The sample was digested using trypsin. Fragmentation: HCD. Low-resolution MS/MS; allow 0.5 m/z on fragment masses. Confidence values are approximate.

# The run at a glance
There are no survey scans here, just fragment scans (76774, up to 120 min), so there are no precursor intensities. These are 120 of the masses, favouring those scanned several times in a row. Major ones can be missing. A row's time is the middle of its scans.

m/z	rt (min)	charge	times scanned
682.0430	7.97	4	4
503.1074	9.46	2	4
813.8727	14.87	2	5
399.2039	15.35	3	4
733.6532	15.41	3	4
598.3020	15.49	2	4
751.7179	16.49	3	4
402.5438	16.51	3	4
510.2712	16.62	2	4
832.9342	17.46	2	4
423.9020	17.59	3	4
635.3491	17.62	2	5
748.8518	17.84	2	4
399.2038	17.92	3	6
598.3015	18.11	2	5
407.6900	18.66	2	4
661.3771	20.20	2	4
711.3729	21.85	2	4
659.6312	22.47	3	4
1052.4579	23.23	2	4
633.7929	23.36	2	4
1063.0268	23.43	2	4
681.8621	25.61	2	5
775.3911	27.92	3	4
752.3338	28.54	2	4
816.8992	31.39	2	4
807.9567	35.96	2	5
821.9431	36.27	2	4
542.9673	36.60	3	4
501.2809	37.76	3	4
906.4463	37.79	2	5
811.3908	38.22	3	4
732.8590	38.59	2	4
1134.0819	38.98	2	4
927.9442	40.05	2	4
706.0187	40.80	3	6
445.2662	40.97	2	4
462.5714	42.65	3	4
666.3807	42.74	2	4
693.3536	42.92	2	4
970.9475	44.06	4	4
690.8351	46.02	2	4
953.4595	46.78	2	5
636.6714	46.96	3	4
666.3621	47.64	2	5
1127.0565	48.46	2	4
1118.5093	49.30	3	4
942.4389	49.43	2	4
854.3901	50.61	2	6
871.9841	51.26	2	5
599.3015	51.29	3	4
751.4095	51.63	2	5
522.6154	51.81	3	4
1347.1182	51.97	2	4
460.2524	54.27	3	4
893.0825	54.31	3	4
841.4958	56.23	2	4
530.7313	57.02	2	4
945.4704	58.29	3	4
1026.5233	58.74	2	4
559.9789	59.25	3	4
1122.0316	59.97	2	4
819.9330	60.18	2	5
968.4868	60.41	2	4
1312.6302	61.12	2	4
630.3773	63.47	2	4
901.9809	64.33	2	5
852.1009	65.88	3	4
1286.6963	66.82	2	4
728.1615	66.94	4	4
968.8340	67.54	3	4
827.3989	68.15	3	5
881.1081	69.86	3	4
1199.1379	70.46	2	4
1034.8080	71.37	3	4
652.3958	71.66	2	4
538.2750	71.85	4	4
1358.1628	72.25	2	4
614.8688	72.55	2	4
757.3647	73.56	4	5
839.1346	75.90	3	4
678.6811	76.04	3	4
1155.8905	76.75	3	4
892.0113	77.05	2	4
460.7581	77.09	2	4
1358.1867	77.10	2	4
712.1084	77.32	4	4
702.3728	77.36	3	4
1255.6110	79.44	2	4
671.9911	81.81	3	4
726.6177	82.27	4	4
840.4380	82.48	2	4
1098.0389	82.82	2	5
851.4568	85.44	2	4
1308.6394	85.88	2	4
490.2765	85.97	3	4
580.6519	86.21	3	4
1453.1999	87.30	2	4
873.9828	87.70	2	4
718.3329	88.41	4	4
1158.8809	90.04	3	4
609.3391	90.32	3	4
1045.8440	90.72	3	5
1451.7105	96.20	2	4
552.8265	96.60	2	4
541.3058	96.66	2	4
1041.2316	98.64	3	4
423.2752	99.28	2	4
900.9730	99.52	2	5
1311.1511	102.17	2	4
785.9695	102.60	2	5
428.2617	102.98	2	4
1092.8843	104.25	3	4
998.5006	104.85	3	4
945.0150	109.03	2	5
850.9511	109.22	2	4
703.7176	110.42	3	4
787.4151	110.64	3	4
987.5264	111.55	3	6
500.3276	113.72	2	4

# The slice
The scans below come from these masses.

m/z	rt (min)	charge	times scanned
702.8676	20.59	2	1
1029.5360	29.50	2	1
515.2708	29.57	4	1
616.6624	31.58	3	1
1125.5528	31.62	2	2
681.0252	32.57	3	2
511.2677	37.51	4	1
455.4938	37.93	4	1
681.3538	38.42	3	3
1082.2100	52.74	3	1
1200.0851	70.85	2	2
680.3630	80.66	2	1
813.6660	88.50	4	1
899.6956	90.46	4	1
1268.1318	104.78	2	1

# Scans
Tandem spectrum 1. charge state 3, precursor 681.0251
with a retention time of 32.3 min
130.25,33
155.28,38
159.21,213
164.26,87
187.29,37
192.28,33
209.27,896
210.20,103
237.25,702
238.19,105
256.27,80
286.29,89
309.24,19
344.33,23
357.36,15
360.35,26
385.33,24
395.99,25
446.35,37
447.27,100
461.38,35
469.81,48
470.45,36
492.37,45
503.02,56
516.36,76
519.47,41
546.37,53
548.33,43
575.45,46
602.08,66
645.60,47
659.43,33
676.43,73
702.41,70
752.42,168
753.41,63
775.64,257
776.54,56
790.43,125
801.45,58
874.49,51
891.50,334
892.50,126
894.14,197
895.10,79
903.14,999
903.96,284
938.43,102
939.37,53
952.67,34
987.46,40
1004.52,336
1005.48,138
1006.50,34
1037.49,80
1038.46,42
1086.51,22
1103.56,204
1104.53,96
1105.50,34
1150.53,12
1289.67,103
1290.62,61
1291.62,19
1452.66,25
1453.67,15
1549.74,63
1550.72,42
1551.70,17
Interpreted peaks:
y(16)++: 903.14
a(2)+: 209.27
b(2)+: 237.25
y(9)+: 1004.52
y(8)+: 891.50
y(13)++: 775.64
immonium W: 159.21
y(10)+: 1103.56
y(16)-H2O++: 894.14
b(7)+: 752.42
y(9)+ M+1: 1005.48
y(8)+ M+1: 892.50
y(7)+: 790.43
y(11)+: 1289.67
b(8)+: 938.43
y(10)+ M+1: 1104.53
b(6)-H2O++ or y(2)-NH3+: 286.29
b(9)+: 1037.49
y(6)+: 676.43
b(7)+ M+1: 753.41
y(13)+: 1549.74
y(11)+ M+1: 1290.62
y(9)++: 503.02
b(8)+ M+1: 939.37
y(8)-NH3+: 874.49
b(8)++: 469.81
y(11)++: 645.60
y(5)+: 575.45
b(5)+: 492.37
y(13)+ M+1: 1550.72
b(9)+ M+1: 1038.46
b(9)++: 519.47
y(9)-NH3+: 987.46
y(8)++: 446.35
y(4)+: 461.38
y(17)++: 952.67
y(3)+: 360.35
y(12)+: 1452.66
y(12)+ M+1: 1453.67
b(10)+: 1150.53
Rank 1: HVPGTPYWVITNTNTGRK (99%)

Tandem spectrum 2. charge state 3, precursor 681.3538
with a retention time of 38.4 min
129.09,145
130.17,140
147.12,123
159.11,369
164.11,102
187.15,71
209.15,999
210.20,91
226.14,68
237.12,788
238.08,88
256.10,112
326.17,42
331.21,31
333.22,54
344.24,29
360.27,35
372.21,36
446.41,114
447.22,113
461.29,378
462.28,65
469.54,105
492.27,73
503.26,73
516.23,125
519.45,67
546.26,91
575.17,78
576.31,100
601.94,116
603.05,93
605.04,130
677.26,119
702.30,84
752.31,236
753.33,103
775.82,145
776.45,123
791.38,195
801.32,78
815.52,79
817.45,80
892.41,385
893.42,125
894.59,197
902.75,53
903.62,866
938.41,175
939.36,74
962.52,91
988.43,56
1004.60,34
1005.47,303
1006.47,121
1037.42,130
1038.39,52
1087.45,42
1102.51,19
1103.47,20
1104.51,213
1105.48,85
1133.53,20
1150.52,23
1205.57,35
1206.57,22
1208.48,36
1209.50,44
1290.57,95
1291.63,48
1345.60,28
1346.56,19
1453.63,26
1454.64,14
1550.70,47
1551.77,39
Against scan 1, this peptide measures about 0.99 Da heavier. Shared peaks include scan 1's b(9)+, b(9)++, b(10)+, y(3)+, y(4)+, y(9)++, y(13)++ and y(16)++.
Interpreted peaks:
a(2)+: 209.15
y(16)++: 903.62
b(2)+: 237.12
y(8)+: 892.41
y(4)+: 461.29
immonium W: 159.11
y(9)+: 1005.47
b(7)+: 752.31
y(10)+: 1104.51
y(16)-H2O++: 894.59
y(7)+: 791.38
b(8)+: 938.41
y(1)-H2O+: 129.09
y(13)++: 775.82
b(9)+: 1037.42
y(8)+ M+1: 893.42
y(1)+: 147.12
y(9)+ M+1: 1006.47
y(6)+: 677.26
b(8)++: 469.54
b(7)+ M+1: 753.33
y(5)+: 576.31
y(11)+: 1290.57
y(10)+ M+1: 1105.48
y(14)-H2O++: 817.45
b(8)+ M+1: 939.36
b(5)+: 492.27
y(9)++: 503.26
b(9)++: 519.45
y(4)+ M+1: 462.28
y(9)-NH3+: 988.43
b(9)+ M+1: 1038.39
y(11)+ M+1: 1291.63
y(13)+: 1550.70
y(13)+ M+1: 1551.77
y(3)+: 360.27
y(12)+: 1453.63
b(10)+: 1150.52
y(12)+ M+1: 1454.64
Rank 1: HVPGTPYWVITNTN[Deamidated]TGRK (95%)

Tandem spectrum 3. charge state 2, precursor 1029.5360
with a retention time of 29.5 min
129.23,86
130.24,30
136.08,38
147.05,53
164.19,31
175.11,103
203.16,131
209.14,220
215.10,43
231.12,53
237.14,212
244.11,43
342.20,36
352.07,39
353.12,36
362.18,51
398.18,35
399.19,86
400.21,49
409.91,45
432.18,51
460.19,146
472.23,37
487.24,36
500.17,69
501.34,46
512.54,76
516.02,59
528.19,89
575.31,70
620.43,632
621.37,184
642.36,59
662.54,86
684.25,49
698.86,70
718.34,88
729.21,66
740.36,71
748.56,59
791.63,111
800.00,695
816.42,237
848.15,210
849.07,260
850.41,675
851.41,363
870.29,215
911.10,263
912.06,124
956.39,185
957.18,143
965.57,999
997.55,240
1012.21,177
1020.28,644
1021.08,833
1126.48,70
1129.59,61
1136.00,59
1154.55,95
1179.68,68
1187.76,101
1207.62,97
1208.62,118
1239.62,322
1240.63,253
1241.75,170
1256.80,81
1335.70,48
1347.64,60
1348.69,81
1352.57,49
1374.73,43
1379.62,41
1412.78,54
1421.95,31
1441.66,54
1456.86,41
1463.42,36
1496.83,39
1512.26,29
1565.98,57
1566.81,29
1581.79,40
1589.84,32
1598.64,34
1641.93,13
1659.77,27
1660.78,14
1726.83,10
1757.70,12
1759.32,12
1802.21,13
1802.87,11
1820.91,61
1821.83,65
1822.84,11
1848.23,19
Interpreted peaks:
b(13)++: 800.00
precursor-H2O++: 1020.28
b(16)++: 956.39
y(4)+: 460.19
y(10)+: 1154.55
b(4)+: 528.19
y(6)+: 662.54
a(1)+ or y(1)-H2O+: 129.23
b(3)+: 399.19
y(5)+: 575.31
a(4)+: 500.17
b(9)-NH3+: 1129.59
y(1)+: 147.05
b(5)+: 684.25
y(12)+: 1374.73
b(11)-NH3+: 1379.62
b(13)-NH3+: 1581.79
immonium Y: 136.08
b(13)+: 1598.64
y(14)+: 1659.77
y(14)+ M+1: 1660.78
y(14)-H2O+: 1641.93
Rank 1: RLEERGYEIHISDEALK (99%)

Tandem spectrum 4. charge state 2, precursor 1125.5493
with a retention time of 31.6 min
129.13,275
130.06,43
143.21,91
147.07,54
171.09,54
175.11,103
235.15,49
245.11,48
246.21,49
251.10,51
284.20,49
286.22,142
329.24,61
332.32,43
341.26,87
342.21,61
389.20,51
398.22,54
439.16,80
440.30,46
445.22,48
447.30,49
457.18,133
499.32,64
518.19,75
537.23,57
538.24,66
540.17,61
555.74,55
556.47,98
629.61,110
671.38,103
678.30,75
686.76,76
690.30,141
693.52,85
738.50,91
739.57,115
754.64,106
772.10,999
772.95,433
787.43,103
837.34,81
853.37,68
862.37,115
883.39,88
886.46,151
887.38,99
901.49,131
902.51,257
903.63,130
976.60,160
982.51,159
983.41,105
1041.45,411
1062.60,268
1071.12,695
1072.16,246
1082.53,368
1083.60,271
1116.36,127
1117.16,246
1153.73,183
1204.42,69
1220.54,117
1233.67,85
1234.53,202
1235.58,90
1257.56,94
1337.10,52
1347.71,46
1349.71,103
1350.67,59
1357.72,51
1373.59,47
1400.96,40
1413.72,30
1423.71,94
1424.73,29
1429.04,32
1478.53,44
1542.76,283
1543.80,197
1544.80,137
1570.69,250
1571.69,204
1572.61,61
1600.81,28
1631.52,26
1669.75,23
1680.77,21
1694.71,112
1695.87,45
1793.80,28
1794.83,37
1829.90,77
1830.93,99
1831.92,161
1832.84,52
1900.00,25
Interpreted peaks:
b(7)+: 772.10
b(7)+ M+1: 772.95
b(15)-H2O+: 1542.76
y(1)-H2O+: 129.13
b(18)++: 902.51
b(15)-H2O+ M+1: 1543.80
y(7)+: 690.30
b(4)+: 457.18
b(8)+: 901.49
precursor-H2O++: 1116.36
y(13)+: 1220.54
y(9)+: 862.37
y(17)+: 1694.71
b(6)+: 671.38
y(14)+: 1349.71
b(5)+: 556.47
b(8)-H2O+: 883.39
b(4)-H2O+: 439.16
y(5)+: 518.19
b(5)-H2O+: 538.24
b(3)+: 329.24
y(14)+ M+1: 1350.67
y(1)+: 147.07
y(2)+: 246.21
y(4)+: 447.30
y(17)+ M+1: 1695.87
y(15)+: 1478.53
y(18)+ M+1: 1794.83
y(18)+: 1793.80
b(16)+: 1631.52
Rank 1: AEKQVDTEEAGMVTAATASNVK (98%)

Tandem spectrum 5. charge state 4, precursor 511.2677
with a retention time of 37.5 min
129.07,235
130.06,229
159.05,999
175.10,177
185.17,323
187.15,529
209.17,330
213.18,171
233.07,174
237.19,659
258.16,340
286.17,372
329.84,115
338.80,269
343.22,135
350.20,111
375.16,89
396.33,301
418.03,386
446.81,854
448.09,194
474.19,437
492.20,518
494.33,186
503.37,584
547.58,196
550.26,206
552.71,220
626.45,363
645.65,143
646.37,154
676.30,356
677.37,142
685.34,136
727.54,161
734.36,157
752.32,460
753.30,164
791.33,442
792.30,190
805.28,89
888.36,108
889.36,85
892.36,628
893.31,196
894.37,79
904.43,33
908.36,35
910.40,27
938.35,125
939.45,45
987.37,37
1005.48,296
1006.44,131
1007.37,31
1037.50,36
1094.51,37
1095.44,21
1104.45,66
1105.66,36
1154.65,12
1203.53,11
Same neutral mass as scan 2, in a different charge state. A modification may sit on another residue here, which would move the fragments between the two sites. Recurring here: scan 2's b(7)+, b(8)+, b(9)+, y(7)+, y(8)+, y(9)+, y(9)++ and y(10)+.
Interpreted peaks:
immonium W: 159.05
y(8)++: 446.81
b(2)+: 237.19
y(8)+: 892.36
y(9)++: 503.37
b(5)+: 492.20
b(7)+: 752.32
y(7)+: 791.33
b(5)-H2O+: 474.19
y(2)-NH3+ or b(6)-H2O++: 286.17
b(11)++: 626.45
y(6)+: 676.30
a(2)+: 209.17
y(7)++: 396.33
y(9)+: 1005.48
y(6)++: 338.80
y(1)-H2O+: 129.07
y(10)++: 552.71
y(8)+ M+1: 893.31
y(7)+ M+1: 792.30
y(9)-H2O++: 494.33
b(7)+ M+1: 753.30
y(12)++: 727.54
b(13)++ or b(7)-H2O+: 734.36
y(11)++: 645.65
y(6)+ M+1: 677.37
y(3)-NH3+: 343.22
y(9)+ M+1: 1006.44
b(8)+: 938.35
y(10)+: 1104.45
b(9)+: 1037.50
a(8)+: 910.40
Rank 1: HVPGTPYWVITN[Deamidated]TNTGRK (90%) or HVPGTPYWVITNTN[Deamidated]TGRK (10%)
The fragments leave the site open.

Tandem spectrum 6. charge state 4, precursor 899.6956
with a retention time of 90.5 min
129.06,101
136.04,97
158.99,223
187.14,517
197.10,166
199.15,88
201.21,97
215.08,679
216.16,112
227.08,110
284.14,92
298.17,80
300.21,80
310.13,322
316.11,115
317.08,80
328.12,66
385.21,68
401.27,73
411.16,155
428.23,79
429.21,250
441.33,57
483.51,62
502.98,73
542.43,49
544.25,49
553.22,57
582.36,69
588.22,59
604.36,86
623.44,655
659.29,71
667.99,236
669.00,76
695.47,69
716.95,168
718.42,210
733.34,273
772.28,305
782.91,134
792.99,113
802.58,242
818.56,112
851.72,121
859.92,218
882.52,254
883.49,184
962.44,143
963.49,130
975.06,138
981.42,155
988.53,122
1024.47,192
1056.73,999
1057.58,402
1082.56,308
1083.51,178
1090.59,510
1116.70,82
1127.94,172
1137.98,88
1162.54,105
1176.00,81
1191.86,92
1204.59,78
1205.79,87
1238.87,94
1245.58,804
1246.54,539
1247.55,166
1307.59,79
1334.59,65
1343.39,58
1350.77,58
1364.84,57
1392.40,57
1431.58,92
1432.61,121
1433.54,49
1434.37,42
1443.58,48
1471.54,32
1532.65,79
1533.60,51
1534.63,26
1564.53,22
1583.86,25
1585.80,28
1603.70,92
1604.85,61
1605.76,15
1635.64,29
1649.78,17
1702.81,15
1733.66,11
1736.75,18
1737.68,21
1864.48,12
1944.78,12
Interpreted peaks:
y(27)+++: 1056.73
y(10)+: 1245.58
b(2)+: 215.08
y(10)++: 623.44
y(10)+ M+1: 1246.54
a(2)+: 187.14
y(28)+++: 1090.59
b(3)-H2O+: 310.13
y(18)++: 1082.56
y(5)+: 733.34
b(4)+: 429.21
y(13)++ or y(20)+++: 802.58
immonium W: 158.99
y(29)+++: 1127.94
b(2)-H2O+: 197.10
b(4)-H2O+: 411.16
y(25)+++: 981.42
y(7)+: 962.44
y(16)++: 975.06
b(13)+ or b(26)++: 1432.61
y(21)++: 1238.87
y(11)+: 1431.58
y(13)+: 1603.70
y(19)-NH3++ or y(19)-H2O++: 1137.98
y(4)+: 604.36
b(21)++: 1176.00
a(3)+: 300.21
y(22)++: 1307.59
y(12)+: 1532.65
a(4)+: 401.27
b(3)+: 328.12
y(13)+ M+1: 1604.85
y(12)+ M+1: 1533.60
y(25)++: 1471.54
y(13)-H2O+: 1585.80
y(14)+: 1702.81
Rank 1: LTITPETINHALQSQDMVATWPADTKEGWWR (99%)

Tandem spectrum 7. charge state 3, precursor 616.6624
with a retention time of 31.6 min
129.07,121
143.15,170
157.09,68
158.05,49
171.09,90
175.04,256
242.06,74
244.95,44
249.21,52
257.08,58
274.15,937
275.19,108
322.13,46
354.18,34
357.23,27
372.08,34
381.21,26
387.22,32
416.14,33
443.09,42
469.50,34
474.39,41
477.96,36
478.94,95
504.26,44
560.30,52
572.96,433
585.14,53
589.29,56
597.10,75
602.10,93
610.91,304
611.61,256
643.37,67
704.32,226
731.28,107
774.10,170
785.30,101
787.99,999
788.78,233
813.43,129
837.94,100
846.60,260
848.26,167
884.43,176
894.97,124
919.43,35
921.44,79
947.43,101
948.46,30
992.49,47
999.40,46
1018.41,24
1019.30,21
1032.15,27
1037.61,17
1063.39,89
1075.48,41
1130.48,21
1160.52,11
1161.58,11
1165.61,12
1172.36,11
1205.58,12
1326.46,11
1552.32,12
Interpreted peaks:
b(15)++: 787.99
y(2)+: 274.15
y(11)++: 572.96
precursor-H2O+++: 610.91
y(16)++: 846.60
y(1)+: 175.04
b(6)+: 704.32
y(8)-NH3+: 884.43
b(8)+: 848.26
y(7)-NH3+: 813.43
a(1)+: 129.07
b(9)+: 947.43
y(1)-H2O+: 157.09
y(5)-NH3+: 643.37
y(2)-NH3+: 257.08
b(5)+: 589.29
y(4)+: 504.26
b(11)+: 1075.48
b(9)++: 474.39
y(6)++: 387.22
b(9)+ M+1: 948.46
b(7)++: 381.21
b(10)+: 1018.41
Rank 1: RFGVEDGSVAGLRTEVR (99%)

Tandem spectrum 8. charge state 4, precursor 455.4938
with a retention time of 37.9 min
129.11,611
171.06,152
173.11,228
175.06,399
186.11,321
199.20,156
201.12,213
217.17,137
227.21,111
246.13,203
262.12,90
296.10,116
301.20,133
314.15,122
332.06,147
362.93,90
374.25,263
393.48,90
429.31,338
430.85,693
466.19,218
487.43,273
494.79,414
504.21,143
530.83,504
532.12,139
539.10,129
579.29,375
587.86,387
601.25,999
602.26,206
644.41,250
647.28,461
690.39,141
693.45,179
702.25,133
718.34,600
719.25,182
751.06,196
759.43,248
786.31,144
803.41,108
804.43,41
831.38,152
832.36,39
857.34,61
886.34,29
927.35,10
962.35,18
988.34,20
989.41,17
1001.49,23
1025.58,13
Interpreted peaks:
y(5)+: 601.25
b(6)+: 718.34
b(5)+: 647.28
y(9)++: 494.79
y(1)+: 175.06
y(8)++: 429.31
b(3)++: 186.11
y(5)+ M+1: 602.26
y(2)+: 246.13
b(6)+ M+1: 719.25
b(7)+: 831.38
y(7)+: 786.31
y(4)+: 504.21
a(6)+: 690.39
y(5)++: 301.20
a(7)+: 803.41
y(8)+: 857.34
b(7)+ M+1: 832.36
Rank 1: TRIFEAIMAGKPEEAR (99%)

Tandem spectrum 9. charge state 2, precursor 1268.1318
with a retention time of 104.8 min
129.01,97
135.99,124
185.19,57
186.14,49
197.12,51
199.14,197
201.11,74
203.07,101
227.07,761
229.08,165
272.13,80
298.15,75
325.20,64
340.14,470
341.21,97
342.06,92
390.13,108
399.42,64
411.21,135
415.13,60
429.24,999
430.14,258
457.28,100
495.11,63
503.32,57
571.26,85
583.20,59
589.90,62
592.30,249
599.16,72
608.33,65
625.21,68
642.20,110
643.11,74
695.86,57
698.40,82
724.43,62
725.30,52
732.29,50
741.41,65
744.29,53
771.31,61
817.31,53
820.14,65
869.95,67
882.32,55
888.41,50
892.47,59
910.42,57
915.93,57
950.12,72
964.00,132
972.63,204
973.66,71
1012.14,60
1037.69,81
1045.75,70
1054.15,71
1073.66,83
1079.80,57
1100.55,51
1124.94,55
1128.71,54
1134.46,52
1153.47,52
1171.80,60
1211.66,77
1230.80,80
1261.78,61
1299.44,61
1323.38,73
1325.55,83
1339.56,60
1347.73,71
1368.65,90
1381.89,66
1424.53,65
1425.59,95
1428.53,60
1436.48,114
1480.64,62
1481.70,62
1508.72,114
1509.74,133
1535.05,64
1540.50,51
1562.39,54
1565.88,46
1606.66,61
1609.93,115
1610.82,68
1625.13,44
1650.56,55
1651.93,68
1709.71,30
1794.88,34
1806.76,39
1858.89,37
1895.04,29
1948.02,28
Interpreted peaks:
y(4)+: 429.24
y(4)+ M+1: 430.14
y(5)+: 592.30
b(17)++: 972.63
b(2)+: 229.08
y(4)-H2O+: 411.21
b(13)+ M+1: 1509.74
immonium Y: 135.99
b(14)+: 1609.93
b(13)+: 1508.72
b(6)+: 642.20
y(2)+: 203.07
b(4)+: 457.28
b(5)+: 571.26
b(12)++: 698.40
a(2)+: 201.11
b(14)+ M+1: 1610.82
b(6)-NH3+: 625.21
b(7)+: 741.41
b(3)-NH3+: 325.20
b(7)-NH3+: 724.43
y(2)-H2O+: 185.19
y(15)+: 1794.88
y(17)-NH3+: 1948.02
Rank 1: NNLDNAVEQLRQITGNYYPELA (99%)

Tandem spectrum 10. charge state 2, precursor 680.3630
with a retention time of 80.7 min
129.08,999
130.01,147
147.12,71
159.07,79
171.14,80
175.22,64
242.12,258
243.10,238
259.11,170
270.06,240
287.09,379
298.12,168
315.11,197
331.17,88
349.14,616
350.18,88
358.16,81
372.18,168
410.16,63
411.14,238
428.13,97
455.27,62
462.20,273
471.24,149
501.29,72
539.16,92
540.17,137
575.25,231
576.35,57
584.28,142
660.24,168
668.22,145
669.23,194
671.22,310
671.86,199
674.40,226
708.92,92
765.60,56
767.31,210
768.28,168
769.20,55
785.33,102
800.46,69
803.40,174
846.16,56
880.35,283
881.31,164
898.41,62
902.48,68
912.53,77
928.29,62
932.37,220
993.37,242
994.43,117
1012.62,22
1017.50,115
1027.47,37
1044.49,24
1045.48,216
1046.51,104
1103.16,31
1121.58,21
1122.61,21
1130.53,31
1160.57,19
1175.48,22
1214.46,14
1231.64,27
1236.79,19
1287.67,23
Interpreted peaks:
y(3)+: 349.14
a(2)+: 287.09
precursor-H2O++: 671.22
b(7)-H2O+: 880.35
y(4)+: 462.20
b(3)-NH3+: 411.14
y(5)+: 575.25
y(6)+: 674.40
y(8)+: 932.37
y(9)+: 1045.48
b(6)-H2O+: 767.31
b(2)+: 315.11
b(5)-NH3+: 669.23
y(7)+: 803.40
b(2)-NH3+: 298.12
b(7)-H2O+ M+1: 881.31
b(5)-H2O+: 668.22
b(4)-NH3+: 540.17
y(9)+ M+1: 1046.51
b(6)+: 785.33
b(3)+: 428.13
b(4)-H2O+: 539.16
y(3)-H2O+: 331.17
y(3)+ M+1: 350.18
immonium W: 159.07
b(3)-H2O+: 410.16
b(7)+: 898.41
y(5)+ M+1: 576.35
y(9)-H2O+: 1027.47
y(10)+: 1231.64
b(9)-H2O+: 1121.58
Rank 1: QWLEEVLLKSD (99%)

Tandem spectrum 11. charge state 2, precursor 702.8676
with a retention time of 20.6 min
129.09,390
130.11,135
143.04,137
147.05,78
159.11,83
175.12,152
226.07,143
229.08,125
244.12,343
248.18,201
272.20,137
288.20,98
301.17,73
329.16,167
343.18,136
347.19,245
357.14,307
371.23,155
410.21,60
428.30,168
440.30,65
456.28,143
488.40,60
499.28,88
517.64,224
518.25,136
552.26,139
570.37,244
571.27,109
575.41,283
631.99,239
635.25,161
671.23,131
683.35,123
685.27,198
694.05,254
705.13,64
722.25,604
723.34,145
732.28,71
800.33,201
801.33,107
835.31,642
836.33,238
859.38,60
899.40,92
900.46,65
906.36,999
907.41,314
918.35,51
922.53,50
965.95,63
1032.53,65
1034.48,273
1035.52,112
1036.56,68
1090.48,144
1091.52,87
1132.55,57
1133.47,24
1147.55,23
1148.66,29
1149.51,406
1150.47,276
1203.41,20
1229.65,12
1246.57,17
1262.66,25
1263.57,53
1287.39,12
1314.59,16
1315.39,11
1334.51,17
Interpreted peaks:
y(8)+: 906.36
y(7)+: 835.31
y(6)+: 722.25
y(10)+: 1149.51
y(8)+ M+1: 907.41
y(10)++: 575.41
y(10)+ M+1: 1150.47
y(9)+: 1034.48
precursor-H2O++: 694.05
b(6)+: 570.37
y(11)++: 631.99
y(7)+ M+1: 836.33
y(9)++: 517.64
y(5)+: 635.25
b(4)+: 371.23
y(1)+: 175.12
y(6)+ M+1: 723.34
b(6)-H2O+: 552.26
b(2)+: 143.04
a(4)+: 343.18
b(7)+: 683.35
y(9)+ M+1: 1035.52
b(6)+ M+1: 571.27
b(5)+: 499.28
y(10)-NH3+: 1132.55
y(11)+: 1262.66
y(10)-NH3+ M+1: 1133.47
Rank 1: AAIDKALSNNMTR (99%)

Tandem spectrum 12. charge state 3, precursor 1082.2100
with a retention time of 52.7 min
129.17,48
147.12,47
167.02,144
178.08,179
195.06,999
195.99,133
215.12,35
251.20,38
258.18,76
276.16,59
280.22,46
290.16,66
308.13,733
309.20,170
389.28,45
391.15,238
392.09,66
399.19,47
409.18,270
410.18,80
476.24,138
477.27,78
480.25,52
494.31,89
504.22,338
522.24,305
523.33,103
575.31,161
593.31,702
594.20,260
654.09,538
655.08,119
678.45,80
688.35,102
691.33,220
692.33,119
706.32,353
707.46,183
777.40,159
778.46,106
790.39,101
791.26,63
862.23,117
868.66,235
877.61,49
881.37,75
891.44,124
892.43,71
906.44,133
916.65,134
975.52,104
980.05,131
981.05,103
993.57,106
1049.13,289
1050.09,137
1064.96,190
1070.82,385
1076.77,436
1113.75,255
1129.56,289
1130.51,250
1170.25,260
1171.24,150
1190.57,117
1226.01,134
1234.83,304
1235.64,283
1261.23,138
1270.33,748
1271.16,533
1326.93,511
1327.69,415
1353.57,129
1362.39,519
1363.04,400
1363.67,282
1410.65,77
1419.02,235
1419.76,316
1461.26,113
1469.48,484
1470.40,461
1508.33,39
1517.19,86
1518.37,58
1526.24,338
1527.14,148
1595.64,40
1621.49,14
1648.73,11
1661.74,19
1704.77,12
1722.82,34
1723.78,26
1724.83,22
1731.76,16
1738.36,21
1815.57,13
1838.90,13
Interpreted peaks:
b(2)+: 195.06
y(24)++: 1270.33
b(3)+: 308.13
b(6)+: 593.31
y(26)++: 1362.39
y(25)++: 1326.93
y(28)++: 1469.48
b(7)+ or b(21)+++: 706.32
b(5)-H2O+: 504.22
y(29)++: 1526.24
b(28)-H2O++: 1419.76
b(5)+: 522.24
y(23)++: 1234.83
y(10)+: 1129.56
y(20)++: 1049.13
b(4)+: 409.18
b(6)+ M+1: 594.20
y(22)++: 1170.25
y(21)++: 1113.75
y(10)+ M+1: 1130.51
b(4)-H2O+: 391.15
y(27)++: 1419.02
y(6)+: 691.33
b(2)-NH3+: 178.08
b(8)+: 777.40
a(2)+: 167.02
y(24)-H2O++: 1261.23
y(4)+: 476.24
y(23)-NH3++ or y(23)-H2O++: 1226.01
b(9)+: 906.44
y(28)+++: 980.05
y(8)+: 891.44
y(6)+ M+1: 692.33
y(16)++: 862.23
y(9)-NH3+: 975.52
b(5)+ M+1: 523.33
b(7)-H2O+: 688.35
y(7)+: 790.39
a(5)+: 494.31
y(29)-NH3++ or y(29)-H2O++: 1517.19
b(4)+ M+1: 410.18
a(7)+: 678.45
y(13)-NH3+: 1410.65
y(2)-H2O+: 258.18
b(26)+++: 881.37
y(8)+ M+1: 892.43
b(3)-H2O+: 290.16
b(4)-H2O+ M+1: 392.09
y(7)+ M+1: 791.26
y(2)+: 276.16
y(1)-H2O+: 129.17
y(1)+: 147.12
a(3)+: 280.22
y(16)+: 1722.82
y(16)+ M+1: 1723.78
Rank 1: GHLTLAIAELESGDDHSAQAVHTTVSQSLEK (99%)

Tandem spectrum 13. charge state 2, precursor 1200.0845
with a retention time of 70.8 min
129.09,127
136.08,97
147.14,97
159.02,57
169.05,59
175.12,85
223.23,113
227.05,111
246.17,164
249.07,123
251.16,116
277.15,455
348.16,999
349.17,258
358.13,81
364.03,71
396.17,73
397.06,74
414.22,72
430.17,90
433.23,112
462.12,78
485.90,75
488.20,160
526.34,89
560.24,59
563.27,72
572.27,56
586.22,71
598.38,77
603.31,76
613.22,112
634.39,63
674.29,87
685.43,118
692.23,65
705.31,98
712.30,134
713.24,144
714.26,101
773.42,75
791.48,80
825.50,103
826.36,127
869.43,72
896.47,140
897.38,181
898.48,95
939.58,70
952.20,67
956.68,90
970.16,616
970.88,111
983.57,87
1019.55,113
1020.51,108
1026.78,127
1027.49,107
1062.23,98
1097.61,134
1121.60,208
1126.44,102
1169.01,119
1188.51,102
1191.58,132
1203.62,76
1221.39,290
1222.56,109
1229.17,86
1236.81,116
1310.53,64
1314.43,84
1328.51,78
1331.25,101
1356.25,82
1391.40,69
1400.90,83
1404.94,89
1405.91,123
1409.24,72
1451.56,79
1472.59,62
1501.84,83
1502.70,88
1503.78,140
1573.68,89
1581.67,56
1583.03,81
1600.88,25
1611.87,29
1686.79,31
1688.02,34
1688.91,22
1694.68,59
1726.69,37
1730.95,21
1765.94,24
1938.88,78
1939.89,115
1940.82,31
Interpreted peaks:
b(3)+: 348.16
y(17)++: 970.16
b(2)+: 277.15
y(10)+: 1121.60
y(2)+: 246.17
y(4)+: 488.20
y(1)-H2O+: 129.09
y(18)++: 1026.78
a(2)+: 249.07
y(17)+ M+1: 1939.89
a(4)+: 433.23
y(19)++: 1062.23
immonium Y: 136.08
y(1)+: 147.14
y(6)+: 674.29
y(3)-NH3+: 358.13
y(14)++: 791.48
y(17)+: 1938.88
y(5)+: 603.31
y(7)+: 773.42
y(5)-NH3+: 586.22
y(15)-H2O+: 1694.68
y(14)+: 1581.67
Rank 1: IYALPEMSEEDGYKVADLEVK (99%)

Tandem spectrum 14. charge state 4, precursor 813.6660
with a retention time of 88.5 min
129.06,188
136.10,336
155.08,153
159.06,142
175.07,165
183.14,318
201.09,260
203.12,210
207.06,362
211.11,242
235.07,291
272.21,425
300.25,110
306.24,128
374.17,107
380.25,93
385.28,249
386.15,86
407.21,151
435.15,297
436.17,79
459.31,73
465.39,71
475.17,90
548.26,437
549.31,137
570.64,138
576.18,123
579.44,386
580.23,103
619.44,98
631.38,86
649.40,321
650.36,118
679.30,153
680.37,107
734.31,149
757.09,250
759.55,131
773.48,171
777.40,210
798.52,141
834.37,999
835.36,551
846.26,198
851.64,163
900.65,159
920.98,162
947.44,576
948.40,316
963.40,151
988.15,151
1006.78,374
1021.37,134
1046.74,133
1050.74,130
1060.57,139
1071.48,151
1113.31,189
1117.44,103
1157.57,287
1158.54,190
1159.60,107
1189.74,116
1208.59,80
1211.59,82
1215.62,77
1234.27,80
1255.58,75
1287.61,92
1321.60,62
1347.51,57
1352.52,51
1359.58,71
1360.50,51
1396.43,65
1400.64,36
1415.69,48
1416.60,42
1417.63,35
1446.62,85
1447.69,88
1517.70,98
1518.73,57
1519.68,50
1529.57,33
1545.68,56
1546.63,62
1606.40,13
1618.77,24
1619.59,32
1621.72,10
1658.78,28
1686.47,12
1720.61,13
Interpreted peaks:
y(7)+: 834.37
y(8)+: 947.44
y(7)+ M+1: 835.36
y(4)+ or b(5)+: 548.26
y(2)+: 272.21
y(10)++: 579.44
a(2)+: 207.06
immonium Y: 136.10
y(5)+: 649.40
y(8)+ M+1: 948.40
b(4)+: 435.15
b(2)+: 235.07
y(10)+: 1157.57
y(3)+: 385.28
y(6)+: 777.40
y(10)+ M+1: 1158.54
y(1)+: 175.07
b(15)-H2O++: 851.64
y(19)-H2O++: 1071.48
b(6)+: 734.31
immonium W: 159.06
y(9)+: 1060.57
b(13)++: 759.55
b(3)+: 306.24
y(5)+ M+1: 650.36
b(13)+: 1517.70
b(12)+ M+1: 1447.69
y(3)+ M+1: 386.15
y(5)-H2O+: 631.38
b(12)+: 1446.62
b(21)++: 1208.59
b(4)+ M+1: 436.17
b(13)+ M+1: 1518.73
b(11)+: 1347.51
y(12)+: 1415.69
y(12)+ M+1: 1416.60
b(14)+: 1618.77
Rank 1: AYAEIWLDQEKVATTDEEPILGQTYLPR as its M+2 isotope (99%)

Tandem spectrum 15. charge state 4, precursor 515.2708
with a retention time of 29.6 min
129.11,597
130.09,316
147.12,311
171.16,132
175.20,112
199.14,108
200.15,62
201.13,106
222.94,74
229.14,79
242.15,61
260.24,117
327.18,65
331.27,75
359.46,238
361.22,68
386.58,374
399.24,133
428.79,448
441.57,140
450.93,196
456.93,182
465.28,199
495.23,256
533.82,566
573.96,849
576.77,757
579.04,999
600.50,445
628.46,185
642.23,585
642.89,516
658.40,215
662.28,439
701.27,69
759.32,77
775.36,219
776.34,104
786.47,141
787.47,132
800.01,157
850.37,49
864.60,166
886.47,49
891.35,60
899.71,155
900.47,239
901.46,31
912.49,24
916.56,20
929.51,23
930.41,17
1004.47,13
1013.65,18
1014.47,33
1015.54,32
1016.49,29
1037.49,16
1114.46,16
The same neutral mass as scan 3, at another charge and at about the same time. Recurring here: scan 3's b(3)+, b(13)++, y(1)+ and y(6)+.
Interpreted peaks:
b(9)++: 573.96
b(14)+++: 576.77
a(1)+: 129.11
b(10)++: 642.23
b(13)+++: 533.82
b(10)+++: 428.79
b(15)+++: 600.50
y(6)+: 662.28
y(1)+: 147.12
b(12)+++: 495.23
y(7)+: 775.36
y(8)++: 456.93
b(14)++: 864.60
b(13)++: 800.01
b(15)++: 899.71
b(3)+: 399.24
y(2)+: 260.24
y(7)+ M+1: 776.34
y(3)+: 331.27
y(8)+: 912.49
Rank 1: RLEERGYEIHISDEALK (99%)

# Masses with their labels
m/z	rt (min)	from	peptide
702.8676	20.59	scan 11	AAIDKALSNNMTR
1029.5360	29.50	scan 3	RLEERGYEIHISDEALK
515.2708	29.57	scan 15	RLEERGYEIHISDEALK
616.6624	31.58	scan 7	RFGVEDGSVAGLRTEVR
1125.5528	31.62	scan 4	AEKQVDTEEAGMVTAATASNVK
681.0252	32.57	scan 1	HVPGTPYWVITNTNTGRK
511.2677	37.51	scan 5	HVPGTPYWVITN[Deamidated]TNTGRK (site uncertain)
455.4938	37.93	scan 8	TRIFEAIMAGKPEEAR
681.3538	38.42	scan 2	HVPGTPYWVITNTN[Deamidated]TGRK
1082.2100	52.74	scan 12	GHLTLAIAELESGDDHSAQAVHTTVSQSLEK
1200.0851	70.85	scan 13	IYALPEMSEEDGYKVADLEVK
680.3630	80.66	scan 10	QWLEEVLLKSD
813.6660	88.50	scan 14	AYAEIWLDQEKVATTDEEPILGQTYLPR as its M+2 isotope
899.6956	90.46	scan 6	LTITPETINHALQSQDMVATWPADTKEGWWR
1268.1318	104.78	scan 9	NNLDNAVEQLRQITGNYYPELA